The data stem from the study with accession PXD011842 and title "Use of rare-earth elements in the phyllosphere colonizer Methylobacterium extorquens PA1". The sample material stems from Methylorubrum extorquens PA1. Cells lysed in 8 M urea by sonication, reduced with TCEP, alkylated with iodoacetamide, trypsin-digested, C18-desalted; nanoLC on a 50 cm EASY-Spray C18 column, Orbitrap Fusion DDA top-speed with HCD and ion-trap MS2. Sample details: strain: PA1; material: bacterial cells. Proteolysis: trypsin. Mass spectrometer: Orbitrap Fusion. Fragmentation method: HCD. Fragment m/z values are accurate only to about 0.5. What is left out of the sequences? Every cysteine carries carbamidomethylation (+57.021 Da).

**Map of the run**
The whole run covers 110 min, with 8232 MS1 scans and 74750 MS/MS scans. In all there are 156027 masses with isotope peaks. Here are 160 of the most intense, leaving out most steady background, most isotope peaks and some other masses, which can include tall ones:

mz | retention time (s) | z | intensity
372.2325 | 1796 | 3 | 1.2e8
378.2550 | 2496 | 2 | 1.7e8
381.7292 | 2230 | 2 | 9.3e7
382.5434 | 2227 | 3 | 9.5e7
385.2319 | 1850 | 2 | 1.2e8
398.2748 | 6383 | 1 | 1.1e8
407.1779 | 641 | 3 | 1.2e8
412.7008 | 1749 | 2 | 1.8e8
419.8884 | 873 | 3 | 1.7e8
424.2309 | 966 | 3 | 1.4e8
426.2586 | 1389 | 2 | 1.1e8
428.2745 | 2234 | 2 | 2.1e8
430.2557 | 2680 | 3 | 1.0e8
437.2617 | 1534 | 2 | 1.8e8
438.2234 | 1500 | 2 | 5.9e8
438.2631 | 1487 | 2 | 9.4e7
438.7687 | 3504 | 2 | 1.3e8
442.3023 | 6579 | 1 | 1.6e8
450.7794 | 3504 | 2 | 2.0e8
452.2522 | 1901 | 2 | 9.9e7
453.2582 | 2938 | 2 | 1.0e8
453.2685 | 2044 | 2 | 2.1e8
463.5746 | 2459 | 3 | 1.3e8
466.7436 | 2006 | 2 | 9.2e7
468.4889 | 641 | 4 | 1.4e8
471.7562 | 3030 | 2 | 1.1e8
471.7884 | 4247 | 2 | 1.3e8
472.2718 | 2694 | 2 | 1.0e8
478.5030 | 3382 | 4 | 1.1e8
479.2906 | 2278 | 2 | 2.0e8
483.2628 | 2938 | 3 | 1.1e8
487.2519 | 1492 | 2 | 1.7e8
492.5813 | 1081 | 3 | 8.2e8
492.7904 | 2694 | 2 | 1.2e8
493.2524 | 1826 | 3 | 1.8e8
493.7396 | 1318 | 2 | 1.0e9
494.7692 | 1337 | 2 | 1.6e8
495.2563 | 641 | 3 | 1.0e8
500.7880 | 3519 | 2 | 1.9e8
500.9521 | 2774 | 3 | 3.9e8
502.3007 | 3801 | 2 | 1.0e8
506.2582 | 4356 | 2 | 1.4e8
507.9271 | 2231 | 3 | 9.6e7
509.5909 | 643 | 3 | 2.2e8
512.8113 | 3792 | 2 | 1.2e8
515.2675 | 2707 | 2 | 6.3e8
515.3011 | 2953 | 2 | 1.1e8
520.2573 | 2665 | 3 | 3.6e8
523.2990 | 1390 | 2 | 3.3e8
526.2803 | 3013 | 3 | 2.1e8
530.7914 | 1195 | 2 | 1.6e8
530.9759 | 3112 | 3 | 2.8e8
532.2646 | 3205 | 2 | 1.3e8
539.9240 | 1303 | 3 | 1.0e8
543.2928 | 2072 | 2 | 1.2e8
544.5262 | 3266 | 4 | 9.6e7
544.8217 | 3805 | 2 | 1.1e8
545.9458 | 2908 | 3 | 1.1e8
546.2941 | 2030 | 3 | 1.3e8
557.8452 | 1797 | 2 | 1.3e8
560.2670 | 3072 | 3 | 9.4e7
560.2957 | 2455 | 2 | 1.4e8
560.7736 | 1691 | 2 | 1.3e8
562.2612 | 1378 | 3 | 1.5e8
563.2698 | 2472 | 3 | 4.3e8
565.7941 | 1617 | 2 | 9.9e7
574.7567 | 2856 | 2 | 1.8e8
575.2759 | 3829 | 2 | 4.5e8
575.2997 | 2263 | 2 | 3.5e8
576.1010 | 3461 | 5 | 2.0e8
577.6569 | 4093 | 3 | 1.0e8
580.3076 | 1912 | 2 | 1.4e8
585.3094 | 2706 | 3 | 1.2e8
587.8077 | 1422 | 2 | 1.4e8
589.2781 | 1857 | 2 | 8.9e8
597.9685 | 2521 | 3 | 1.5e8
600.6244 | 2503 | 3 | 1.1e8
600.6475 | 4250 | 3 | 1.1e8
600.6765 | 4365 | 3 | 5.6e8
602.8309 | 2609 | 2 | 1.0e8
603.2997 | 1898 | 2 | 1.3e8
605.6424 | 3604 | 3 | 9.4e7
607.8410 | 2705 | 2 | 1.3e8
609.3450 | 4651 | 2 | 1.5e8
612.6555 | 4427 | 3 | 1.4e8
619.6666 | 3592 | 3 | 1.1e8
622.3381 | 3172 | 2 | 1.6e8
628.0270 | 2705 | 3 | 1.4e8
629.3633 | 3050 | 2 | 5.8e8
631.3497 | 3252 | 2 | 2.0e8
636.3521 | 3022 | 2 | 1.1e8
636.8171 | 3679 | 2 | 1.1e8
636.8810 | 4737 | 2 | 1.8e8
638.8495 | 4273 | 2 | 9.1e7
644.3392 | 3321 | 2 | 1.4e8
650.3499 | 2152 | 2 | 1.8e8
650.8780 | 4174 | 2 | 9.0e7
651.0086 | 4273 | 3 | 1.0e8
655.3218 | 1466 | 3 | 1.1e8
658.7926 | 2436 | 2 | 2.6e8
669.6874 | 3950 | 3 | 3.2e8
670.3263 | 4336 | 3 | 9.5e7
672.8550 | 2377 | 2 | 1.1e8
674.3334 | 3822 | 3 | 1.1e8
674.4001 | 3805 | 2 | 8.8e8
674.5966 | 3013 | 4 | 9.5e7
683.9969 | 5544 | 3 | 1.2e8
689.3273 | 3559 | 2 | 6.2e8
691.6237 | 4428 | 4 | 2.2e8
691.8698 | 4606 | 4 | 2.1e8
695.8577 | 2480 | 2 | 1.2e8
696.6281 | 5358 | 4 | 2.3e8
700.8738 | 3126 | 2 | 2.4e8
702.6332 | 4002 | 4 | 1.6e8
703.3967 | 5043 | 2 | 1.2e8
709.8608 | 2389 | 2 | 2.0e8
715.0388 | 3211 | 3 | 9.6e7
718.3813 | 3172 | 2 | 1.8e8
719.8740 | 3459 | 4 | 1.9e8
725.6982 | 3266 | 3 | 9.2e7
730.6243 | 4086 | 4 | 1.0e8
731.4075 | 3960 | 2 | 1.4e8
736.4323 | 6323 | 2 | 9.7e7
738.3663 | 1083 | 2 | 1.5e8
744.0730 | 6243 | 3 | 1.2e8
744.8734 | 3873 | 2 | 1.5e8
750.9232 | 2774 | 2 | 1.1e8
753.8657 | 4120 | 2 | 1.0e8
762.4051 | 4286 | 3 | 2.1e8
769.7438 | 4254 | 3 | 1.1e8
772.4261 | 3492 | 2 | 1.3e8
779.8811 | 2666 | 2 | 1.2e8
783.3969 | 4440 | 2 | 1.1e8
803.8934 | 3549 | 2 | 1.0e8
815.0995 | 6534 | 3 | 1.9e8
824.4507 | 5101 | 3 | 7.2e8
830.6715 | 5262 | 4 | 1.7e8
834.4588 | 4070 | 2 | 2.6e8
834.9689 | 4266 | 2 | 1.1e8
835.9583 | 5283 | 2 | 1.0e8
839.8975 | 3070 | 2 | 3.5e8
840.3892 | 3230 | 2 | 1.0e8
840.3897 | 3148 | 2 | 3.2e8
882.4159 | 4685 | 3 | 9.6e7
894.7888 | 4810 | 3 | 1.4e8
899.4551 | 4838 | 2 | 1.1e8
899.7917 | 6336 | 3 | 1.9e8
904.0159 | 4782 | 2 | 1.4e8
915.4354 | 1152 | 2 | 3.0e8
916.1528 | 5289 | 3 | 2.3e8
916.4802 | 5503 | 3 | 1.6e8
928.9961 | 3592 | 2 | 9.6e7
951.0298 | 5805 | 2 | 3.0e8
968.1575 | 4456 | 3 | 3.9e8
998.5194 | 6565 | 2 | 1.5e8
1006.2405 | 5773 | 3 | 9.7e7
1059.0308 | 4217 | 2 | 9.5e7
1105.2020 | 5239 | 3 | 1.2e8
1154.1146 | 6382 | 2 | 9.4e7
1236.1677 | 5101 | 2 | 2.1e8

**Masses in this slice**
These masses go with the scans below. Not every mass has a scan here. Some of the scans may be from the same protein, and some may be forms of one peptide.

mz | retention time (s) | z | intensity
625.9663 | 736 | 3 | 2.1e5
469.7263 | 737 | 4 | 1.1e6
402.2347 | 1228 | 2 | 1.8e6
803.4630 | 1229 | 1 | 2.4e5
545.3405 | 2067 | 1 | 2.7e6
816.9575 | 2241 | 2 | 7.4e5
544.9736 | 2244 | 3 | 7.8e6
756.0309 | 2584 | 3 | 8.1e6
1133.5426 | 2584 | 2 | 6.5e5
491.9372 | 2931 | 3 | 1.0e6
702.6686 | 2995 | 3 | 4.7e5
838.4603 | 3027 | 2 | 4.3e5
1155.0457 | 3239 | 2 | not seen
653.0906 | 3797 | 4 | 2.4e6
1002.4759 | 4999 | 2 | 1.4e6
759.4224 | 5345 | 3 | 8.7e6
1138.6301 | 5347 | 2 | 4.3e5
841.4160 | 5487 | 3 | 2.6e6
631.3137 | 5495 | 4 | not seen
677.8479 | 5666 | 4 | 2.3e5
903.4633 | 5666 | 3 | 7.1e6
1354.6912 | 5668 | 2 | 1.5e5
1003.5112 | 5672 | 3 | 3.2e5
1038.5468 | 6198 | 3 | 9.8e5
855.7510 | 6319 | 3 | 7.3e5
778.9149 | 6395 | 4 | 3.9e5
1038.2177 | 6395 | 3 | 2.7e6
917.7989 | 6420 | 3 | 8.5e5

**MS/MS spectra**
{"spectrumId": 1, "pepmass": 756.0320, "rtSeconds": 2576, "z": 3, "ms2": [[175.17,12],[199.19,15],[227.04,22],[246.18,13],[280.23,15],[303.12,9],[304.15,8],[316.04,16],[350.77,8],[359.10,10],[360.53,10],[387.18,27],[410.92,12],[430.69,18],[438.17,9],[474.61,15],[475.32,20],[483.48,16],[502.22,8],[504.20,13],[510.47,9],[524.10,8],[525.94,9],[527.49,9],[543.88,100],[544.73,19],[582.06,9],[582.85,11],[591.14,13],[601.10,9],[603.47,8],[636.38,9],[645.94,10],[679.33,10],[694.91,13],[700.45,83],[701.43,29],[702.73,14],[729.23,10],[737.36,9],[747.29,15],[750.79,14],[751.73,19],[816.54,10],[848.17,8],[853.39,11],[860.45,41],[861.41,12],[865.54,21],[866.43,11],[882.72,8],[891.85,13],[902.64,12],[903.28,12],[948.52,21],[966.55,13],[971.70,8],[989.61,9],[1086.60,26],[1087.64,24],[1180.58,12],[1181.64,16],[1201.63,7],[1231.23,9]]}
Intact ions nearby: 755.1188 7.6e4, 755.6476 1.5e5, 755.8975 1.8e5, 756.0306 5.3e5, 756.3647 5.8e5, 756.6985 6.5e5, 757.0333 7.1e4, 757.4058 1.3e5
Peaks accounted for:
175.17,y1 +R
504.20,y4 +SLE
603.47,y5 +V
700.45,y6 +P
350.77,y6++
860.45,y7 +C
989.61,y8 +E
1086.60,y9 +P
543.88,y9++
1201.63,y10 +D
438.17,b4
636.38,b6 +PT
737.36,b7 +T
865.54,b9 +GA
966.55,b10 +T
1180.58,b12 +VD
591.14,b12++
971.70,y8-H2O
948.52,b10-H2O
582.06,b12-H2O++
694.91,b14-H2O++
861.41,y7 iso1
Sequences that fit:
1. TQAHPTTGATVDPECPVSLER - 0.99

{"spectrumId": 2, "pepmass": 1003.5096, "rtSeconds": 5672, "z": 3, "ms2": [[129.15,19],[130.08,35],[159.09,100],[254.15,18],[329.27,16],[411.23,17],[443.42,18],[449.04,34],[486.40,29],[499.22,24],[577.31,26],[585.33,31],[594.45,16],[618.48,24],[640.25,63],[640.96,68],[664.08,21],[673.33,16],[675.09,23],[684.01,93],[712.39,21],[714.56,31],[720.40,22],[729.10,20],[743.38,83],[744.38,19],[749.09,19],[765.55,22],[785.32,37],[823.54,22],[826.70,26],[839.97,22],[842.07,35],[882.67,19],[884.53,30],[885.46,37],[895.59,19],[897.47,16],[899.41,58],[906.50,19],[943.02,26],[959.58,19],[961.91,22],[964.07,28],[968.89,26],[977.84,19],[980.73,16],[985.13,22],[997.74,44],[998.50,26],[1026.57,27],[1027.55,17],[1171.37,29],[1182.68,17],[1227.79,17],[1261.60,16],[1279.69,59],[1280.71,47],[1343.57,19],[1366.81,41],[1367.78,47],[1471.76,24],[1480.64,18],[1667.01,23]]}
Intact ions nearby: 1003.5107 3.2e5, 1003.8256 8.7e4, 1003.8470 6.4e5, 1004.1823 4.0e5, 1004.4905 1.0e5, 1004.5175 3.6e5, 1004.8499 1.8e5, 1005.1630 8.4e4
Peaks accounted for: no assignments
Sequences that fit: no reliable match

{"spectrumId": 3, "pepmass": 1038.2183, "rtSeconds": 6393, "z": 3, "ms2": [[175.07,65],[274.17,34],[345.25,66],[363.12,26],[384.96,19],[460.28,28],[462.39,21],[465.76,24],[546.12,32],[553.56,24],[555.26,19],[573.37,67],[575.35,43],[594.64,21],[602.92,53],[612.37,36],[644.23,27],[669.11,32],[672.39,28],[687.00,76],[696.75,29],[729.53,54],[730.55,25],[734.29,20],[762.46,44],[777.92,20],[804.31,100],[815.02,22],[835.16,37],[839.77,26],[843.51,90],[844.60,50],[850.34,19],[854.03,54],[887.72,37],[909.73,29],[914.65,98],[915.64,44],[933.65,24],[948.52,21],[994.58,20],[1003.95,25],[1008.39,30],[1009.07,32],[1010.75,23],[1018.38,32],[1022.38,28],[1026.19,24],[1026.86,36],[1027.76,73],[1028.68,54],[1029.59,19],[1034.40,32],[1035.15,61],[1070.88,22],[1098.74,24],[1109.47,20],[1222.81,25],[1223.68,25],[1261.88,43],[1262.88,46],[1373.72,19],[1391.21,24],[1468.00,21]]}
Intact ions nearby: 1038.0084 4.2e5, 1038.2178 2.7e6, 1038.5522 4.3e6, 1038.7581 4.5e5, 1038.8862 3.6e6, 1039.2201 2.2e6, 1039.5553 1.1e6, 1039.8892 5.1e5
Peaks accounted for:
175.07,y1 +R
274.17,y2 +V
345.25,y3 +A
460.28,y4 +D
573.37,y5 +L
672.39,y6 +V
729.53,y7 +G
843.51,y8 +N
914.65,y9 +A
1027.76,y10 +I
1098.74,y11 +A
1261.88,y12 +Y
909.73,y25+++
1022.38,b9
1109.47,b10 +S
1222.81,b11 +I
734.29,b13++ +LM
762.46,b14++ +G
1008.39,b18++
815.02,y16-H2O++
555.26,y5-H2O or b10++
730.55,y7 iso1
844.60,y8 iso1
915.64,y9 iso1
1028.68,y10 iso1
Sequences that fit:
1. VSVTENKYTSILMGTVQYAIANGVLDAVR - 0.99

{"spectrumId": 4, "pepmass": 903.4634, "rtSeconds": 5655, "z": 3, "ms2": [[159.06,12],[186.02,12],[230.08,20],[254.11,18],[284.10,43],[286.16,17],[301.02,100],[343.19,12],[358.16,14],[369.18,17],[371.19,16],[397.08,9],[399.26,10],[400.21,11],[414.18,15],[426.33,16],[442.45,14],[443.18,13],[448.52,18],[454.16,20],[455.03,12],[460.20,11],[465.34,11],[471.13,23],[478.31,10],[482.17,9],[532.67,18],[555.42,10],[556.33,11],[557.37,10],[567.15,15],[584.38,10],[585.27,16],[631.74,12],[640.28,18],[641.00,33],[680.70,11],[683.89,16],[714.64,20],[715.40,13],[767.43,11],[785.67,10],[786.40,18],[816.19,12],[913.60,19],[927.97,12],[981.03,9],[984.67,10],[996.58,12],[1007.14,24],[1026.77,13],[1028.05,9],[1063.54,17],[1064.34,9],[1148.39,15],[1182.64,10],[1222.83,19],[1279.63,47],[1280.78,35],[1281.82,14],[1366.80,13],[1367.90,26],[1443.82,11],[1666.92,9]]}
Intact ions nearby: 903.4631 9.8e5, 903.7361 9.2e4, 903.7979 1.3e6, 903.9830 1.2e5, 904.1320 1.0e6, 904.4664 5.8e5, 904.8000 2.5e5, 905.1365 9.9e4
Peaks accounted for:
284.10,y2 +HK
399.26,y3 +D
585.27,y5 +SV
913.60,y8 +QAE
1182.64,y11 +GVI
1279.63,y12 +P
640.28,y12++
1366.80,y13 +S
683.89,y13++
1063.54,y19++
1148.39,y21++ +GI
186.02,b2 +AN
301.02,b3 +D
414.18,b4 +L
471.13,b5 +G
584.38,b6 +I
767.43,y7-H2O
397.08,b4-NH3
454.16,b5-NH3
443.18,a5
556.33,a6 or y15+++
567.15,b6-NH3 or y5-H2O
159.06,immonium W
1280.78,y12 iso1
Sequences that fit:
1. ANDLGIICSVWLSPGVIQAESVDHK - 0.99

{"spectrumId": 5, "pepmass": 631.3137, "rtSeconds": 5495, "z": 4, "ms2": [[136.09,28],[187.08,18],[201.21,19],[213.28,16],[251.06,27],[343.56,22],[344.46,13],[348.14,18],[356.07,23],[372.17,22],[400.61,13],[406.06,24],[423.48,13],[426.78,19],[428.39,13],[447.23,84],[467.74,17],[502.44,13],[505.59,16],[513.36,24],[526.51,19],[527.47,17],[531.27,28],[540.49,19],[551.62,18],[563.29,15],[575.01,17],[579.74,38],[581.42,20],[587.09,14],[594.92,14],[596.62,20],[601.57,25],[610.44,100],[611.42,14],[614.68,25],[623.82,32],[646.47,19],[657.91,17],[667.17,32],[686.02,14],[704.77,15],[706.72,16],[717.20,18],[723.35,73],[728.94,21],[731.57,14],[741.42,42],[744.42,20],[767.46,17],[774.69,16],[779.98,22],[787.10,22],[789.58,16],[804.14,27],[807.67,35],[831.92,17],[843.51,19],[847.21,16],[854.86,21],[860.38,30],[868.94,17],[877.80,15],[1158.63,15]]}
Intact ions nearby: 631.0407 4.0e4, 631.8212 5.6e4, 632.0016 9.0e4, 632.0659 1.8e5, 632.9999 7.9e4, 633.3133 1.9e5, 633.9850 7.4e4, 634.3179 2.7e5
Peaks accounted for:
447.23,y4
610.44,y5 +Y
723.35,y6 +I
540.49,y10++
831.92,y16++
860.38,b7
1158.63,b10 +VQA
579.74,b10++
657.91,b12++ +VG
807.67,b15++ +EIG
372.17,y3-H2O
136.09,immonium Y
611.42,y5 iso1
Sequences that fit:
1. ACERDDLVQAVGEIGSVIYGQSR - 0.90

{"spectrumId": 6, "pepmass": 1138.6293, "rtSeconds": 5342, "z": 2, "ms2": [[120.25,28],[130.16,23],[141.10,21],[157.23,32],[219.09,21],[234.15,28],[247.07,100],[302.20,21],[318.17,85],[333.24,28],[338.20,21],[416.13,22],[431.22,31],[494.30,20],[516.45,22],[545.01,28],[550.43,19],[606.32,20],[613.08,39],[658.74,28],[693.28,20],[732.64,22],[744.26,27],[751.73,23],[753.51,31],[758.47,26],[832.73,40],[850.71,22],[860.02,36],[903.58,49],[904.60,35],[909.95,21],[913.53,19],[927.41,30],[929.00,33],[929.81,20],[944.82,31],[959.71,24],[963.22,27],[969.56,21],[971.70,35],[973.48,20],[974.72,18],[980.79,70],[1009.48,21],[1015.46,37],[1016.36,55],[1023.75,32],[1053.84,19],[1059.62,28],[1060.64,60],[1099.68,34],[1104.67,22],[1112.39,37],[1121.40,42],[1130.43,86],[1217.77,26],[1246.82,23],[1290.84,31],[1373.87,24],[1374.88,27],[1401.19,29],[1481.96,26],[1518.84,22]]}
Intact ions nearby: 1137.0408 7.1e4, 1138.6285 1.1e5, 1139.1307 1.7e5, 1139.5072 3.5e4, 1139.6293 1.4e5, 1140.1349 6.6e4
Peaks accounted for:
234.15,y2 +SK
333.24,y3 +V
606.32,y5 +LC
903.58,y8 +PVT
1059.62,y9 +R
1015.46,y18++
247.07,b2 +VF
318.17,b3 +A
431.22,b4 +L
1217.77,b11
1373.87,b12 +R
130.16,y1-NH3
969.56,b9-H2O
219.09,a2
516.45,a5
1130.43,p-NH3++
120.25,immonium F
904.60,y8 iso1
Sequences that fit:
1. VFALLNTDIMVRPVTLCVSK - 0.90

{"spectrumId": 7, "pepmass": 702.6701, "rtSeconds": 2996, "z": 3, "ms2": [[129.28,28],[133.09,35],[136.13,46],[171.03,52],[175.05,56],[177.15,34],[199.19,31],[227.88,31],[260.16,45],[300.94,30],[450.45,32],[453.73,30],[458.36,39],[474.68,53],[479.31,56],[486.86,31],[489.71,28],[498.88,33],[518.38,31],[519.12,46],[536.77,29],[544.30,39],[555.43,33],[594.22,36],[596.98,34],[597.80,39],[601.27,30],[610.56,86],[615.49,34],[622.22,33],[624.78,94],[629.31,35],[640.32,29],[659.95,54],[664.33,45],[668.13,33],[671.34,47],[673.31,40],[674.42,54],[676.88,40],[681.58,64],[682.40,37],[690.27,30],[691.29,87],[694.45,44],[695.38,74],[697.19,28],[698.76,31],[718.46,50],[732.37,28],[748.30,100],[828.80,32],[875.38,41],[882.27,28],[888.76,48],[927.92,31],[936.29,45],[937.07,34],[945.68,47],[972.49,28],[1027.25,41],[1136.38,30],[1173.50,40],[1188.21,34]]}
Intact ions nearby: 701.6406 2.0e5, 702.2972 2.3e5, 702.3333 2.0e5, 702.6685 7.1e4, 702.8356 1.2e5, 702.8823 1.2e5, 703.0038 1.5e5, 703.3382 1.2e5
Peaks accounted for: no assignments
Sequences that fit: unknown

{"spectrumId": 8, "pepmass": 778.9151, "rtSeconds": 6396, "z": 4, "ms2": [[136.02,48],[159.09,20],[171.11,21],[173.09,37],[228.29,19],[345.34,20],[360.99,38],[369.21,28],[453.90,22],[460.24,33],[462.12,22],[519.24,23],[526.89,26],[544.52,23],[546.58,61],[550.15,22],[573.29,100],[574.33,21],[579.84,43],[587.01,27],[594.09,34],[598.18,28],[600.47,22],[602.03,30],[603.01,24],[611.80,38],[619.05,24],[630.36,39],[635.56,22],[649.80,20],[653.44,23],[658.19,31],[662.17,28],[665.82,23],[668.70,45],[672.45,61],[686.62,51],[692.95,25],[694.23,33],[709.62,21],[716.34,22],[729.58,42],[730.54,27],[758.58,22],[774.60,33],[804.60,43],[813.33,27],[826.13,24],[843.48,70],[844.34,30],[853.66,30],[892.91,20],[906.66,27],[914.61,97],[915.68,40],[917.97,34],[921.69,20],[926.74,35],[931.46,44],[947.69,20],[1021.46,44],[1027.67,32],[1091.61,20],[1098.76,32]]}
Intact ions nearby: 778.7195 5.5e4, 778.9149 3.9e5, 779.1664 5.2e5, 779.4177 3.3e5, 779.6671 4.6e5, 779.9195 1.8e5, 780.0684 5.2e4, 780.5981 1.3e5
The same neutral mass as scan 3, in a different charge state and at about the same time. Recurring here: that scan's y4, y5, y6, y7, y8, y9, y10 and y11.
Peaks accounted for:
345.34,y3 +AVR
460.24,y4 +D
573.29,y5 +L
672.45,y6 +V
729.58,y7 +G
843.48,y8 +N
914.61,y9 +A
1027.67,y10 +I
1098.76,y11 +A
550.15,y11++
630.36,b6
758.58,b7 +K
611.80,b11++
813.33,b15++
926.74,b17++ +VQ
369.21,b4-H2O
159.09,a2
774.60,p-H2O++++
136.02,immonium Y
574.33,y5 iso1
844.34,y8 iso1
915.68,y9 iso1
Sequences that fit:
1. VSVTENKYTSILMGTVQYAIANGVLDAVR - 0.99

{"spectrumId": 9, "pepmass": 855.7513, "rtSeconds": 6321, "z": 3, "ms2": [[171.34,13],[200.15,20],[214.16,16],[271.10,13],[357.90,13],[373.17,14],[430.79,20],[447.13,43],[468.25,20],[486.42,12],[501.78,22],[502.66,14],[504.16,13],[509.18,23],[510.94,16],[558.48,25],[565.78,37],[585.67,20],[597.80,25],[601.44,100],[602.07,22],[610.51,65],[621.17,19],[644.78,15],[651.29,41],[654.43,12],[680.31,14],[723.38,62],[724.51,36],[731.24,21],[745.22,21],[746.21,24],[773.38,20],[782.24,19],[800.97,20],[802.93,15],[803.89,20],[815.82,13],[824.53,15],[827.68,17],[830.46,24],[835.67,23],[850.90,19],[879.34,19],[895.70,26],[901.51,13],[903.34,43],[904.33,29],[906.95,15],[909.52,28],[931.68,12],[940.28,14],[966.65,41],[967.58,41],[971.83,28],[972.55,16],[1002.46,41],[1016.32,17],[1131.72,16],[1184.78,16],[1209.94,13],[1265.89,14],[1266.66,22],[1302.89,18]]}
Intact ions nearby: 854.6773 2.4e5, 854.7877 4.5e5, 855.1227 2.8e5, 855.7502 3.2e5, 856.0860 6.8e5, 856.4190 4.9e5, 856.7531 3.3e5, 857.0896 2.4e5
Peaks accounted for:
447.13,y4
610.51,y5 +Y
723.38,y6 +I
909.52,y8 +SV
966.65,y9 +G
903.34,b7
1002.46,b8 +V
501.78,b8++
565.78,b9++ +Q
601.44,b10++ +A
651.29,b11++ +V
373.17,y3-NH3
724.51,y6 iso1
904.33,b7 iso1
Sequences that fit:
1. [Carbamyl]-ACERDDLVQAVGEIGSVIYGQSR - 0.35
2. anything else - 0.65

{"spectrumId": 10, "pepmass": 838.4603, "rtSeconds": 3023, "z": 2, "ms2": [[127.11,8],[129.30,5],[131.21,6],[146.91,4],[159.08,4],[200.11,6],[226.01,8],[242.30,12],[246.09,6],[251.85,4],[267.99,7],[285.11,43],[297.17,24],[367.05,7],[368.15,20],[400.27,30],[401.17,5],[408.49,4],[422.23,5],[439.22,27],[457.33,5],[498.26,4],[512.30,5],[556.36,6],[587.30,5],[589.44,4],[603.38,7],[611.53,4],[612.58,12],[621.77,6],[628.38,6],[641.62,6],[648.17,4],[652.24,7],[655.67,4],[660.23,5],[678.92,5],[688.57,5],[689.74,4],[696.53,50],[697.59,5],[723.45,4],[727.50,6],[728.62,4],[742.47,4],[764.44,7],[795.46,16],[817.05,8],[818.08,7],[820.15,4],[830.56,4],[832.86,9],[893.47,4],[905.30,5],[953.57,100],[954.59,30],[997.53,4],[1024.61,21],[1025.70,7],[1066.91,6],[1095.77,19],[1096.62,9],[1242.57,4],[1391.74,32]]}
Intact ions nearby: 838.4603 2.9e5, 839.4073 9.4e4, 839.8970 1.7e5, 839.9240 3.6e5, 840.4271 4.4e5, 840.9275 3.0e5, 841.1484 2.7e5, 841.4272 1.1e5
Peaks accounted for:
400.27,y4
628.38,y6 +EV
727.50,y7 +V
953.57,y9 +PE
1024.61,y10 +A
1095.77,y11 +A
612.58,y12++ +Q
1391.74,y14 +PA
696.53,y14++
723.45,b7
285.11,b2 or y3-H2O
401.17,y4 iso1
954.59,y9 iso1
1025.70,y10 iso1
1096.62,y11 iso1
Sequences that fit:
1. LK[Carbamyl]PAQAAPEVEVPAGR - 0.45
2. [Carbamyl]-LKPAQAAPEVEVPAGR - 0.40
3. anything else - 0.15
The fragments leave the site open.

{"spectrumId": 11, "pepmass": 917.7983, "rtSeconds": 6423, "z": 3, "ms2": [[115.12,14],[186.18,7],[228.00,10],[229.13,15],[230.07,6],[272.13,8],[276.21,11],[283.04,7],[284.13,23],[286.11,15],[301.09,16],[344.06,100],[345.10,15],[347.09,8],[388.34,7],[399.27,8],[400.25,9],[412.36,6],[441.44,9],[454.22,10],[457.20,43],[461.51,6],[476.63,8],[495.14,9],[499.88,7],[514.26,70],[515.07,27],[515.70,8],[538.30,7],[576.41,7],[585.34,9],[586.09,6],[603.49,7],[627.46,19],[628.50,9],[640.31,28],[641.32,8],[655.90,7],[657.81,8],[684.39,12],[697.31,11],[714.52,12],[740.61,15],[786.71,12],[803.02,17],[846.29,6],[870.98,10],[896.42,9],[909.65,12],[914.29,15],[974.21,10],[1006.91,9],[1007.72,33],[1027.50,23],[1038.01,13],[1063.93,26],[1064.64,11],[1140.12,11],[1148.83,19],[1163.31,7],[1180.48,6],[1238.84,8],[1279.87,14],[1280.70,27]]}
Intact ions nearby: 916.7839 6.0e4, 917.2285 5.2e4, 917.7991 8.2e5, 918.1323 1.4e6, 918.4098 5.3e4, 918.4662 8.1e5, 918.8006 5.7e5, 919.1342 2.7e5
Compared with scan 4, the neutral mass is about 43.00 Da heavier. Shared peaks include that scan's y2, y3, y5, y12 and y12++. Shifted by that mass: scan 4's b2 to 229.13, b3 to 344.06, b4 to 457.20, b5 to 514.26, b6 to 627.46.
Peaks accounted for:
284.13,y2 +HK
399.27,y3 +D
585.34,y5 +SV
714.52,y6 +E
1279.87,y12
640.31,y12++
1006.91,y18++
115.12,b1 +[Carbamyl]-A
229.13,b2 +N
344.06,b3 +D
457.20,b4 +L
514.26,b5 +G
627.46,b6 +I
697.31,y6-NH3
896.42,y8-NH3
740.61,y14++ or b7
515.07,b5 iso1
628.50,b6 iso1
Sequences that fit:
1. [Carbamyl]-ANDLGIICSVWLSPGVIQAESVDHK - 0.90

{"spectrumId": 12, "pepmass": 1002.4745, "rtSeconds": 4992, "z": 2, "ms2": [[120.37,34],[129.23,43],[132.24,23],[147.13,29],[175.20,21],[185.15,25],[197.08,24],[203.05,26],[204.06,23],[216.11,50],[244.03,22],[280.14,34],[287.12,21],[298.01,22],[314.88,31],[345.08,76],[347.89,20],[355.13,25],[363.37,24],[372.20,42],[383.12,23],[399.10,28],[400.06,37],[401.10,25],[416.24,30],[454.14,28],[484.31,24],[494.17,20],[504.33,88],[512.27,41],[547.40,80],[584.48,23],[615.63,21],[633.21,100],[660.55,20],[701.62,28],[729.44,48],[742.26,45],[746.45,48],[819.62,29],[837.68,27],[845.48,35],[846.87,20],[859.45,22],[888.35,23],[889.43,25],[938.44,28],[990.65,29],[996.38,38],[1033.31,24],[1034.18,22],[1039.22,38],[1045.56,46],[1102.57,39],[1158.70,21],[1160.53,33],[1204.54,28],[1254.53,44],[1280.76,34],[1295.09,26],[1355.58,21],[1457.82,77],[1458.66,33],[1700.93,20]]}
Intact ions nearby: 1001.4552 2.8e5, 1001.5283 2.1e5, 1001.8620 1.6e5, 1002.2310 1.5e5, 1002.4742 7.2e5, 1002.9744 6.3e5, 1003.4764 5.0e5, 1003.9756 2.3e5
Peaks accounted for:
147.13,y1 +K
504.33,y4 +NQD
633.21,y5 +E
746.45,y6 +L
859.45,y7 +L
1045.56,y8 +W
1160.53,y9 +D
1457.82,y12 +PSI
1700.93,y14 +NE
203.05,b2 +AM
547.40,b5 +TNE
129.23,y1-H2O
185.15,b2-H2O
175.20,a2
729.44,y12++ or y6-NH3
1458.66,y12 iso1
Sequences that fit:
1. AMTNEPSIDWLLENQDK - 0.99

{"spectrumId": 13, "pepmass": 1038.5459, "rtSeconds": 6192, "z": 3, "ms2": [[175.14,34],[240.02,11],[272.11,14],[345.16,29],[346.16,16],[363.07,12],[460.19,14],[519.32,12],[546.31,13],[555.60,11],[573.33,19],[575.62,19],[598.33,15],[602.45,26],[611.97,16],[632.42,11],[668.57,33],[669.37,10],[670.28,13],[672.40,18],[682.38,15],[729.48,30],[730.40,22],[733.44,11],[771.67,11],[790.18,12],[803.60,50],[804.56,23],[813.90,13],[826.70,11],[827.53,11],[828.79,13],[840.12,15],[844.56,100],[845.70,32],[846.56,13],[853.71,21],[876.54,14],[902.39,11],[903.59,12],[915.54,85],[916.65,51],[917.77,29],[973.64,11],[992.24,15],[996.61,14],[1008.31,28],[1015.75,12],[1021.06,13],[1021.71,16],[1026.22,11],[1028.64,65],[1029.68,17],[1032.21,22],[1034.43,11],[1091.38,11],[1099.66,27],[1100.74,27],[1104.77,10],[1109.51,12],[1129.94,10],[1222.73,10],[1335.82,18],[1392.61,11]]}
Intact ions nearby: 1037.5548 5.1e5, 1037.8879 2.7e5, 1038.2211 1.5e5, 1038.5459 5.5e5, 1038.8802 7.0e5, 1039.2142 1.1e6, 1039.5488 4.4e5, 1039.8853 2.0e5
Relative to scan 3, the neutral mass is about 0.98 Da heavier. Recurring here: that scan's b11, b18++, y1, y3, y4, y5, y6 and y7.
Peaks accounted for:
175.14,y1 +R
345.16,y3 +AV
460.19,y4 +D
573.33,y5 +L
672.40,y6 +V
729.48,y7 +G
844.56,y8 +N[Deamidated]
915.54,y9 +A
1028.64,y10 +I
1099.66,y11 +A
1109.51,b10
555.60,b10++
1222.73,b11 +I
611.97,b11++
1335.82,b12 +L
668.57,b12++
1008.31,b18++
903.59,b8-H2O
853.71,b16-H2O++
845.70,y8 iso1
916.65,y9 iso1
1029.68,y10 iso1
Sequences that fit:
1. VSVTENKYTSILMGTVQYAIAN[Deamidated]GVLDAVR - 0.95

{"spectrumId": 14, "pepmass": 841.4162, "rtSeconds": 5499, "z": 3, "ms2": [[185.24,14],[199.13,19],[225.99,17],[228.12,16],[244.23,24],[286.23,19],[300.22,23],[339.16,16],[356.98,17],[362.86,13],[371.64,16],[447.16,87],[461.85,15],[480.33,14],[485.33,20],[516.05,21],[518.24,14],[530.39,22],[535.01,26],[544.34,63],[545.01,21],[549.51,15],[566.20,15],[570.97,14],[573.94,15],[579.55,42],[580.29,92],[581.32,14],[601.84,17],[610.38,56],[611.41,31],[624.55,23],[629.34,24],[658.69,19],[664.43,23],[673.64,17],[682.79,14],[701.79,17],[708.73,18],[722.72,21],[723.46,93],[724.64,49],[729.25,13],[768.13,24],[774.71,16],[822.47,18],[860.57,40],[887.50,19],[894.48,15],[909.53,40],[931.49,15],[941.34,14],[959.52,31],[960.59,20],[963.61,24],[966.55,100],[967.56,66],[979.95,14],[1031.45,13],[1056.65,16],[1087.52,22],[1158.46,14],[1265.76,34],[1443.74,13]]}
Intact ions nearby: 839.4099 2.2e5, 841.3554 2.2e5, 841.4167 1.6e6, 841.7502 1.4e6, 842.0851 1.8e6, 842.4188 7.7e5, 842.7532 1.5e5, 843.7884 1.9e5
Same neutral mass as scan 5, in a different charge state and at about the same time. Shared peaks include that scan's b7, b10, y4, y5 and y6.
Peaks accounted for:
447.16,y4
610.38,y5 +Y
723.46,y6 +I
822.47,y7 +V
909.53,y8 +S
966.55,y9 +G
1265.76,y12 +GEI
860.57,b7
959.52,b8 +V
480.33,b8++
1087.52,b9 +Q
544.34,b9++
1158.46,b10 +A
629.34,b11++ +V
1443.74,b13 +GE
722.72,b13++
244.23,y2-H2O
624.55,y12-H2O++
729.25,b6-H2O
931.49,a8
724.64,y6 iso1
960.59,b8 iso1
967.56,y9 iso1
Sequences that fit:
1. ACERDDLVQAVGEIGSVIYGQSR - 0.99

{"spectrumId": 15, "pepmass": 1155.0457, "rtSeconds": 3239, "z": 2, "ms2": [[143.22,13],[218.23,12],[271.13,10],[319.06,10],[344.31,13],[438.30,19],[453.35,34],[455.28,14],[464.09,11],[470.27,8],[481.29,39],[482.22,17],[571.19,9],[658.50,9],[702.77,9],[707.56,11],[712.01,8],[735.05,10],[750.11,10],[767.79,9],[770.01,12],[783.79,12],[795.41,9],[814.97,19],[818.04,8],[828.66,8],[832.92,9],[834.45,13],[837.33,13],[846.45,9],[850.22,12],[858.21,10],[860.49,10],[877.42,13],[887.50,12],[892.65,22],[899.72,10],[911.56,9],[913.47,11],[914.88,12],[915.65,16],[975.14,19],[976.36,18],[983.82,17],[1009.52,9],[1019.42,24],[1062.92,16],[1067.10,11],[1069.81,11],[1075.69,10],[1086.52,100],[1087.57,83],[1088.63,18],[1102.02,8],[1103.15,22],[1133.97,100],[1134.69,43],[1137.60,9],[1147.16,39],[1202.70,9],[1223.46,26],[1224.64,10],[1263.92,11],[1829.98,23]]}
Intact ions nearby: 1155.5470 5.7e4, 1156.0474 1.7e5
Peaks accounted for:
860.49,y7
1086.52,y9 +PE
914.88,y17++
983.82,y18++ +H
344.31,b3 +[Carbamyl]-TQA
481.29,b4 +H
837.33,b8
1009.52,b10 +AT
1223.46,b12 +VD
464.09,b4-NH3
453.35,a4
482.22,b4 iso1
1087.57,y9 iso1
1224.64,b12 iso1
Sequences that fit:
1. [Carbamyl]-TQAHPTTGATVDPECPVSLER - 0.30
2. anything else - 0.70

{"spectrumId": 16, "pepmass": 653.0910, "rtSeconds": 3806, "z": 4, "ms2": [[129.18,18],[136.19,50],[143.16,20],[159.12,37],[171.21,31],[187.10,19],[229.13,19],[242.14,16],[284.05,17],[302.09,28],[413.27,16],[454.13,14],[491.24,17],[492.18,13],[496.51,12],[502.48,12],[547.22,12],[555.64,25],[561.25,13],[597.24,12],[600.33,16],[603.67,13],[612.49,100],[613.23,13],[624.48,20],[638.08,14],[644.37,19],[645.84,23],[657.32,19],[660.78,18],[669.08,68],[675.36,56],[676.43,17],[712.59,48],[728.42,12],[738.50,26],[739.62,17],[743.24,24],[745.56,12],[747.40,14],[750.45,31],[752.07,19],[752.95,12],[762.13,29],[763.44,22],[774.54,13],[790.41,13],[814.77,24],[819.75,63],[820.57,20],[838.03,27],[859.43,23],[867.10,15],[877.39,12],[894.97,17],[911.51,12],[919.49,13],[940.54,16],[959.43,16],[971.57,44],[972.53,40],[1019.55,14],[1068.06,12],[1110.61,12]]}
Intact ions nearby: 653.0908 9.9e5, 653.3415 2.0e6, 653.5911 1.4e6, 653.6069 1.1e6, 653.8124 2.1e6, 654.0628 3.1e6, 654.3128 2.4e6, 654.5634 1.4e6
Peaks accounted for:
284.05,y2 +HK
496.51,y4 +IV
624.48,y5 +K
1110.61,y9
612.49,y10++ +L
669.08,y11++ +L
762.13,y12++ +W
819.75,y13++ +D
919.49,y15++ +SI
675.36,b6
859.43,b8 +PS
750.45,b13++
129.18,y1-H2O
657.32,b6-H2O
159.12,immonium W
676.43,b6 iso1
Sequences that fit:
1. KAMTNEPSIDWLLENQDKIVHK - 0.99

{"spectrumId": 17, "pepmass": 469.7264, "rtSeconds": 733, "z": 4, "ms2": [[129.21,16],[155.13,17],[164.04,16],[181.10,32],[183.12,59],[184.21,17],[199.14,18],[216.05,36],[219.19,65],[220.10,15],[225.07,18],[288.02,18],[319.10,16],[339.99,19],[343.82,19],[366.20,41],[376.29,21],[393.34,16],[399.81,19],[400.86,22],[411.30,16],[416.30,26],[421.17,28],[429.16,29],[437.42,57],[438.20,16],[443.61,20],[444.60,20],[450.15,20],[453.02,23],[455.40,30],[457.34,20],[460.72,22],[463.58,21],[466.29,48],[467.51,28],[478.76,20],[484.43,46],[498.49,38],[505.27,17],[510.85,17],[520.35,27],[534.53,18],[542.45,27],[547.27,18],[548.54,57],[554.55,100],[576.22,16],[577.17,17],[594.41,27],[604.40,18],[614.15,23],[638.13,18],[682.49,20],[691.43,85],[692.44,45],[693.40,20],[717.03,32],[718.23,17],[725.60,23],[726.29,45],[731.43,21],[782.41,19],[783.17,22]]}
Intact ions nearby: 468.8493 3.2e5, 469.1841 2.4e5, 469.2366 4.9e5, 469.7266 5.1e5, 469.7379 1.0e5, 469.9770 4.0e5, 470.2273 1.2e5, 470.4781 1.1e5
Peaks accounted for:
319.10,y3 +GSR
466.29,y4 +F
594.41,y5 +Q
731.43,y6 +H
366.20,y6++
614.15,y11++
682.49,y12++ +H
726.29,y13++ +S
484.43,y13+++
782.41,y14++ +L
554.55,y15+++ +P
216.05,b2 +SQ
199.14,b2-NH3
Sequences that fit:
1. SQPLSHDAHTAHQFGSR - 0.99

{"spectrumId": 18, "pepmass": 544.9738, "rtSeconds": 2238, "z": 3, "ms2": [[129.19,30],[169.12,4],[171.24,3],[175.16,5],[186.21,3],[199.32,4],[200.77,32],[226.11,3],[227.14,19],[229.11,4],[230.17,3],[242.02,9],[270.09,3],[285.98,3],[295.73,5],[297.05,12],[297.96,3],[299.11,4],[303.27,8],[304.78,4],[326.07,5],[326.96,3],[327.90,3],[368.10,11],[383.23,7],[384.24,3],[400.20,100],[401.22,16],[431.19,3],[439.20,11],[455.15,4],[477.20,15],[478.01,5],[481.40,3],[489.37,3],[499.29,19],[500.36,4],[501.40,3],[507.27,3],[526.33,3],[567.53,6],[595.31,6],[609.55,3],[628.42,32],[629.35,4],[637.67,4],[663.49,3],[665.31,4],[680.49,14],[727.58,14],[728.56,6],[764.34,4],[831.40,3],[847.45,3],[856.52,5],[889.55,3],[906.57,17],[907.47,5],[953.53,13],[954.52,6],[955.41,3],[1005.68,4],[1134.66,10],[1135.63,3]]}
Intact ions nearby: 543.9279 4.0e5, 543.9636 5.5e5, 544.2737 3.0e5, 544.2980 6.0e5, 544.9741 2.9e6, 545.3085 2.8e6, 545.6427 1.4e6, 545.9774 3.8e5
Peaks accounted for:
175.16,y1 +R
303.27,y3 +AG
400.20,y4 +P
200.77,y4++
499.29,y5 +V
628.42,y6 +E
727.58,y7 +V
856.52,y8 +E
953.53,y9 +P
477.20,y9++
609.55,b6
680.49,b7 +A
906.57,b9 +PE
1005.68,b10 +V
1134.66,b11 +E
383.23,y4-NH3
663.49,b7-NH3
889.55,b9-NH3
401.22,y4 iso1
500.36,y5 iso1
629.35,y6 iso1
728.56,y7 iso1
907.47,b9 iso1
954.52,y9 iso1
1135.63,b11 iso1
Sequences that fit:
1. LKPAQAAPEVEVPAGR - 0.99

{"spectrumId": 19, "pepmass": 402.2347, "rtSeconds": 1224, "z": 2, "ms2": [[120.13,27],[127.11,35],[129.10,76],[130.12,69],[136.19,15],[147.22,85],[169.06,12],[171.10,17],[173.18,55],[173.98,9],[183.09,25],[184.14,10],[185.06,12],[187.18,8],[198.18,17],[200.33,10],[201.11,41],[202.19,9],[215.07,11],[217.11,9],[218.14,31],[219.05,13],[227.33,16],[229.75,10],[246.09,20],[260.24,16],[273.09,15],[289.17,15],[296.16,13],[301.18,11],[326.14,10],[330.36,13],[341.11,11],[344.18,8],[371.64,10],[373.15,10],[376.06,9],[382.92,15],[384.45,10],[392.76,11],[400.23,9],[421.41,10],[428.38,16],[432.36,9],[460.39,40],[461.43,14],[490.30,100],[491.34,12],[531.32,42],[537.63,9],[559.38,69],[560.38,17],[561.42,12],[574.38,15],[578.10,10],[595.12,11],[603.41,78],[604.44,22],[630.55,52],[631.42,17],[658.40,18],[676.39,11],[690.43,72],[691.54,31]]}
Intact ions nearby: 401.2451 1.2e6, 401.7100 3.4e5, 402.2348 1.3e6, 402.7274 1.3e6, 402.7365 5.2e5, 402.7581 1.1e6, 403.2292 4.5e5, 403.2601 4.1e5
Peaks accounted for:
147.22,y1 +K
218.14,y2 +A
289.17,y3 +A
490.30,y6 +GGS
603.41,y7 +L
690.43,y8 +S
201.11,b2 +IS
428.38,b5 +LGG
129.10,y1-H2O
183.09,b2-H2O
296.16,b3-H2O
173.18,a2
491.34,y6 iso1
604.44,y7 iso1
691.54,y8 iso1
Sequences that fit:
1. ISLGGSAAK - 0.99

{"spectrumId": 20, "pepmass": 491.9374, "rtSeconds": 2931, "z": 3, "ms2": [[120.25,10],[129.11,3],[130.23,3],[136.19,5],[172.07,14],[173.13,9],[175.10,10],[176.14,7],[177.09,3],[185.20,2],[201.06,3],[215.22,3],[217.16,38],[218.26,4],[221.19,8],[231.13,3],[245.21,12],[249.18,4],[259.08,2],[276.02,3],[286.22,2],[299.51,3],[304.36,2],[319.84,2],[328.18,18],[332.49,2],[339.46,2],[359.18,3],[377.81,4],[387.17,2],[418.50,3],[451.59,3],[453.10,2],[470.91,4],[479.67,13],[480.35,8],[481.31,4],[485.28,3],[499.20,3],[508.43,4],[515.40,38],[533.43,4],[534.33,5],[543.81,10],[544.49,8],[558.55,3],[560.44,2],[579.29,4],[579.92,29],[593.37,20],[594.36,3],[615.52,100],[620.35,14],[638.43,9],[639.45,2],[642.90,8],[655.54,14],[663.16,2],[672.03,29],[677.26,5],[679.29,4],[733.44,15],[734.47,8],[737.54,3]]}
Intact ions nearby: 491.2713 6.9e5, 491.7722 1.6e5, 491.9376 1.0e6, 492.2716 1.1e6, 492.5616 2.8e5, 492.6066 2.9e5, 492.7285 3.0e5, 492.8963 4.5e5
Peaks accounted for:
175.10,y1 +R
558.55,y5
655.54,y6 +P
328.18,y6++
377.81,y7++ +V
479.67,y9++ +GF
515.40,y10++ +A
579.92,y11++ +E
615.52,y12++ +A
672.03,y13++ +L
245.21,b2 +ML
638.43,y6-NH3
217.16,a2
120.25,immonium F
639.45,y6-NH3 iso1
Sequences that fit:
1. MLAEAGFVPGAVRR - 0.99

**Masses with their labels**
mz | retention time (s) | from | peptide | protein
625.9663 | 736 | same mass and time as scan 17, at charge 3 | SQPLSHDAHTAHQFGSR | Methyltransferase type 11 (B7KVP6)
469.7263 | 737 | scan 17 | SQPLSHDAHTAHQFGSR | Methyltransferase type 11 (B7KVP6)
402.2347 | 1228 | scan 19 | ISLGGSAAK | Uncharacterized protein (A0AAX3WF11)
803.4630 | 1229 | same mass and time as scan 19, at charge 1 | ISLGGSAAK | Uncharacterized protein (A0AAX3WF11)
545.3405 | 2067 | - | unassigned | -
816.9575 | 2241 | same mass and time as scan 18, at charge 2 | LKPAQAAPEVEVPAGR | Uncharacterized protein (A0AAX3WF11)
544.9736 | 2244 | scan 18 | LKPAQAAPEVEVPAGR | Uncharacterized protein (A0AAX3WF11)
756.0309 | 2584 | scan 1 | TQAHPTTGATVDPECPVSLER | Uncharacterized protein (A0AAX3WF11)
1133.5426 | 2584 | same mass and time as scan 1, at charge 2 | TQAHPTTGATVDPECPVSLER | Uncharacterized protein (A0AAX3WF11)
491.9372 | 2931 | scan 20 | MLAEAGFVPGAVRR | Methyltransferase type 11 (B7KVP6)
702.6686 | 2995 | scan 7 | unassigned | -
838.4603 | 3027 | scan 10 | LK[Carbamyl]PAQAAPEVEVPAGR (site uncertain) | Uncharacterized protein (A0AAX3WF11)
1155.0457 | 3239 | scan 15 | [Carbamyl]-TQAHPTTGATVDPECPVSLER (only a guess) | Uncharacterized protein (A0AAX3WF11), if the peptide is right
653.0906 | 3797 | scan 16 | KAMTNEPSIDWLLENQDKIVHK | Formaldehyde-activating enzyme (A0AAX3W9U8)
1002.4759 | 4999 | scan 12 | AMTNEPSIDWLLENQDK | Formaldehyde-activating enzyme (A0AAX3W9U8)
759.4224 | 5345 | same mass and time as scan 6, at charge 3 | VFALLNTDIMVRPVTLCVSK | Formaldehyde-activating enzyme (A0AAX3W9U8)
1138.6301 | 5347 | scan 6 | VFALLNTDIMVRPVTLCVSK | Formaldehyde-activating enzyme (A0AAX3W9U8)
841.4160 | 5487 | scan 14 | ACERDDLVQAVGEIGSVIYGQSR | Uncharacterized protein (A0AAX3WF11)
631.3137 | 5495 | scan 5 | ACERDDLVQAVGEIGSVIYGQSR | Uncharacterized protein (A0AAX3WF11)
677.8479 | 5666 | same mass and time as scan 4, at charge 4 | ANDLGIICSVWLSPGVIQAESVDHK | Formaldehyde-activating enzyme (A0AAX3W9U8)
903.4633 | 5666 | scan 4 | ANDLGIICSVWLSPGVIQAESVDHK | Formaldehyde-activating enzyme (A0AAX3W9U8)
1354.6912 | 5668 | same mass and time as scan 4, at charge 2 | ANDLGIICSVWLSPGVIQAESVDHK | Formaldehyde-activating enzyme (A0AAX3W9U8)
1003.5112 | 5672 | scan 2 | unassigned | -
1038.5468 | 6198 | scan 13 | VSVTENKYTSILMGTVQYAIAN[Deamidated]GVLDAVR | Formaldehyde-activating enzyme (A0AAX3W9U8)
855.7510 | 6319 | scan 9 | [Carbamyl]-ACERDDLVQAVGEIGSVIYGQSR (only a guess) | Uncharacterized protein (A0AAX3WF11), if the peptide is right
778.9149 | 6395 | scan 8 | VSVTENKYTSILMGTVQYAIANGVLDAVR | Formaldehyde-activating enzyme (A0AAX3W9U8)
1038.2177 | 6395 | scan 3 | VSVTENKYTSILMGTVQYAIANGVLDAVR | Formaldehyde-activating enzyme (A0AAX3W9U8)
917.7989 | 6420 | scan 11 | [Carbamyl]-ANDLGIICSVWLSPGVIQAESVDHK | Formaldehyde-activating enzyme (A0AAX3W9U8)

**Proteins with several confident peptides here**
- Scans 1, 5, 10, 14, 18 and 19: 4 peptides of Uncharacterized protein (KEC54_22440, A0AAX3WF11, Methylorubrum extorquens). These scans cover residues 2-22, 69-107 and 121-129 of its 134 residues. Scans 9 and 15 may belong here too.
- Scans 3, 4, 6, 8, 11, 12, 13 and 16: 5 peptides of Formaldehyde-activating enzyme (KEC54_17400, A0AAX3W9U8, Methylorubrum extorquens). These scans cover residues 54-102, 111-135 and 151-172 of its 182 residues.
- Scans 17 and 20: 2 peptides of Methyltransferase type 11 (Mchl_5219, B7KVP6, Methylorubrum extorquens). These scans cover residues 2-18 and 183-196 of its 259 residues.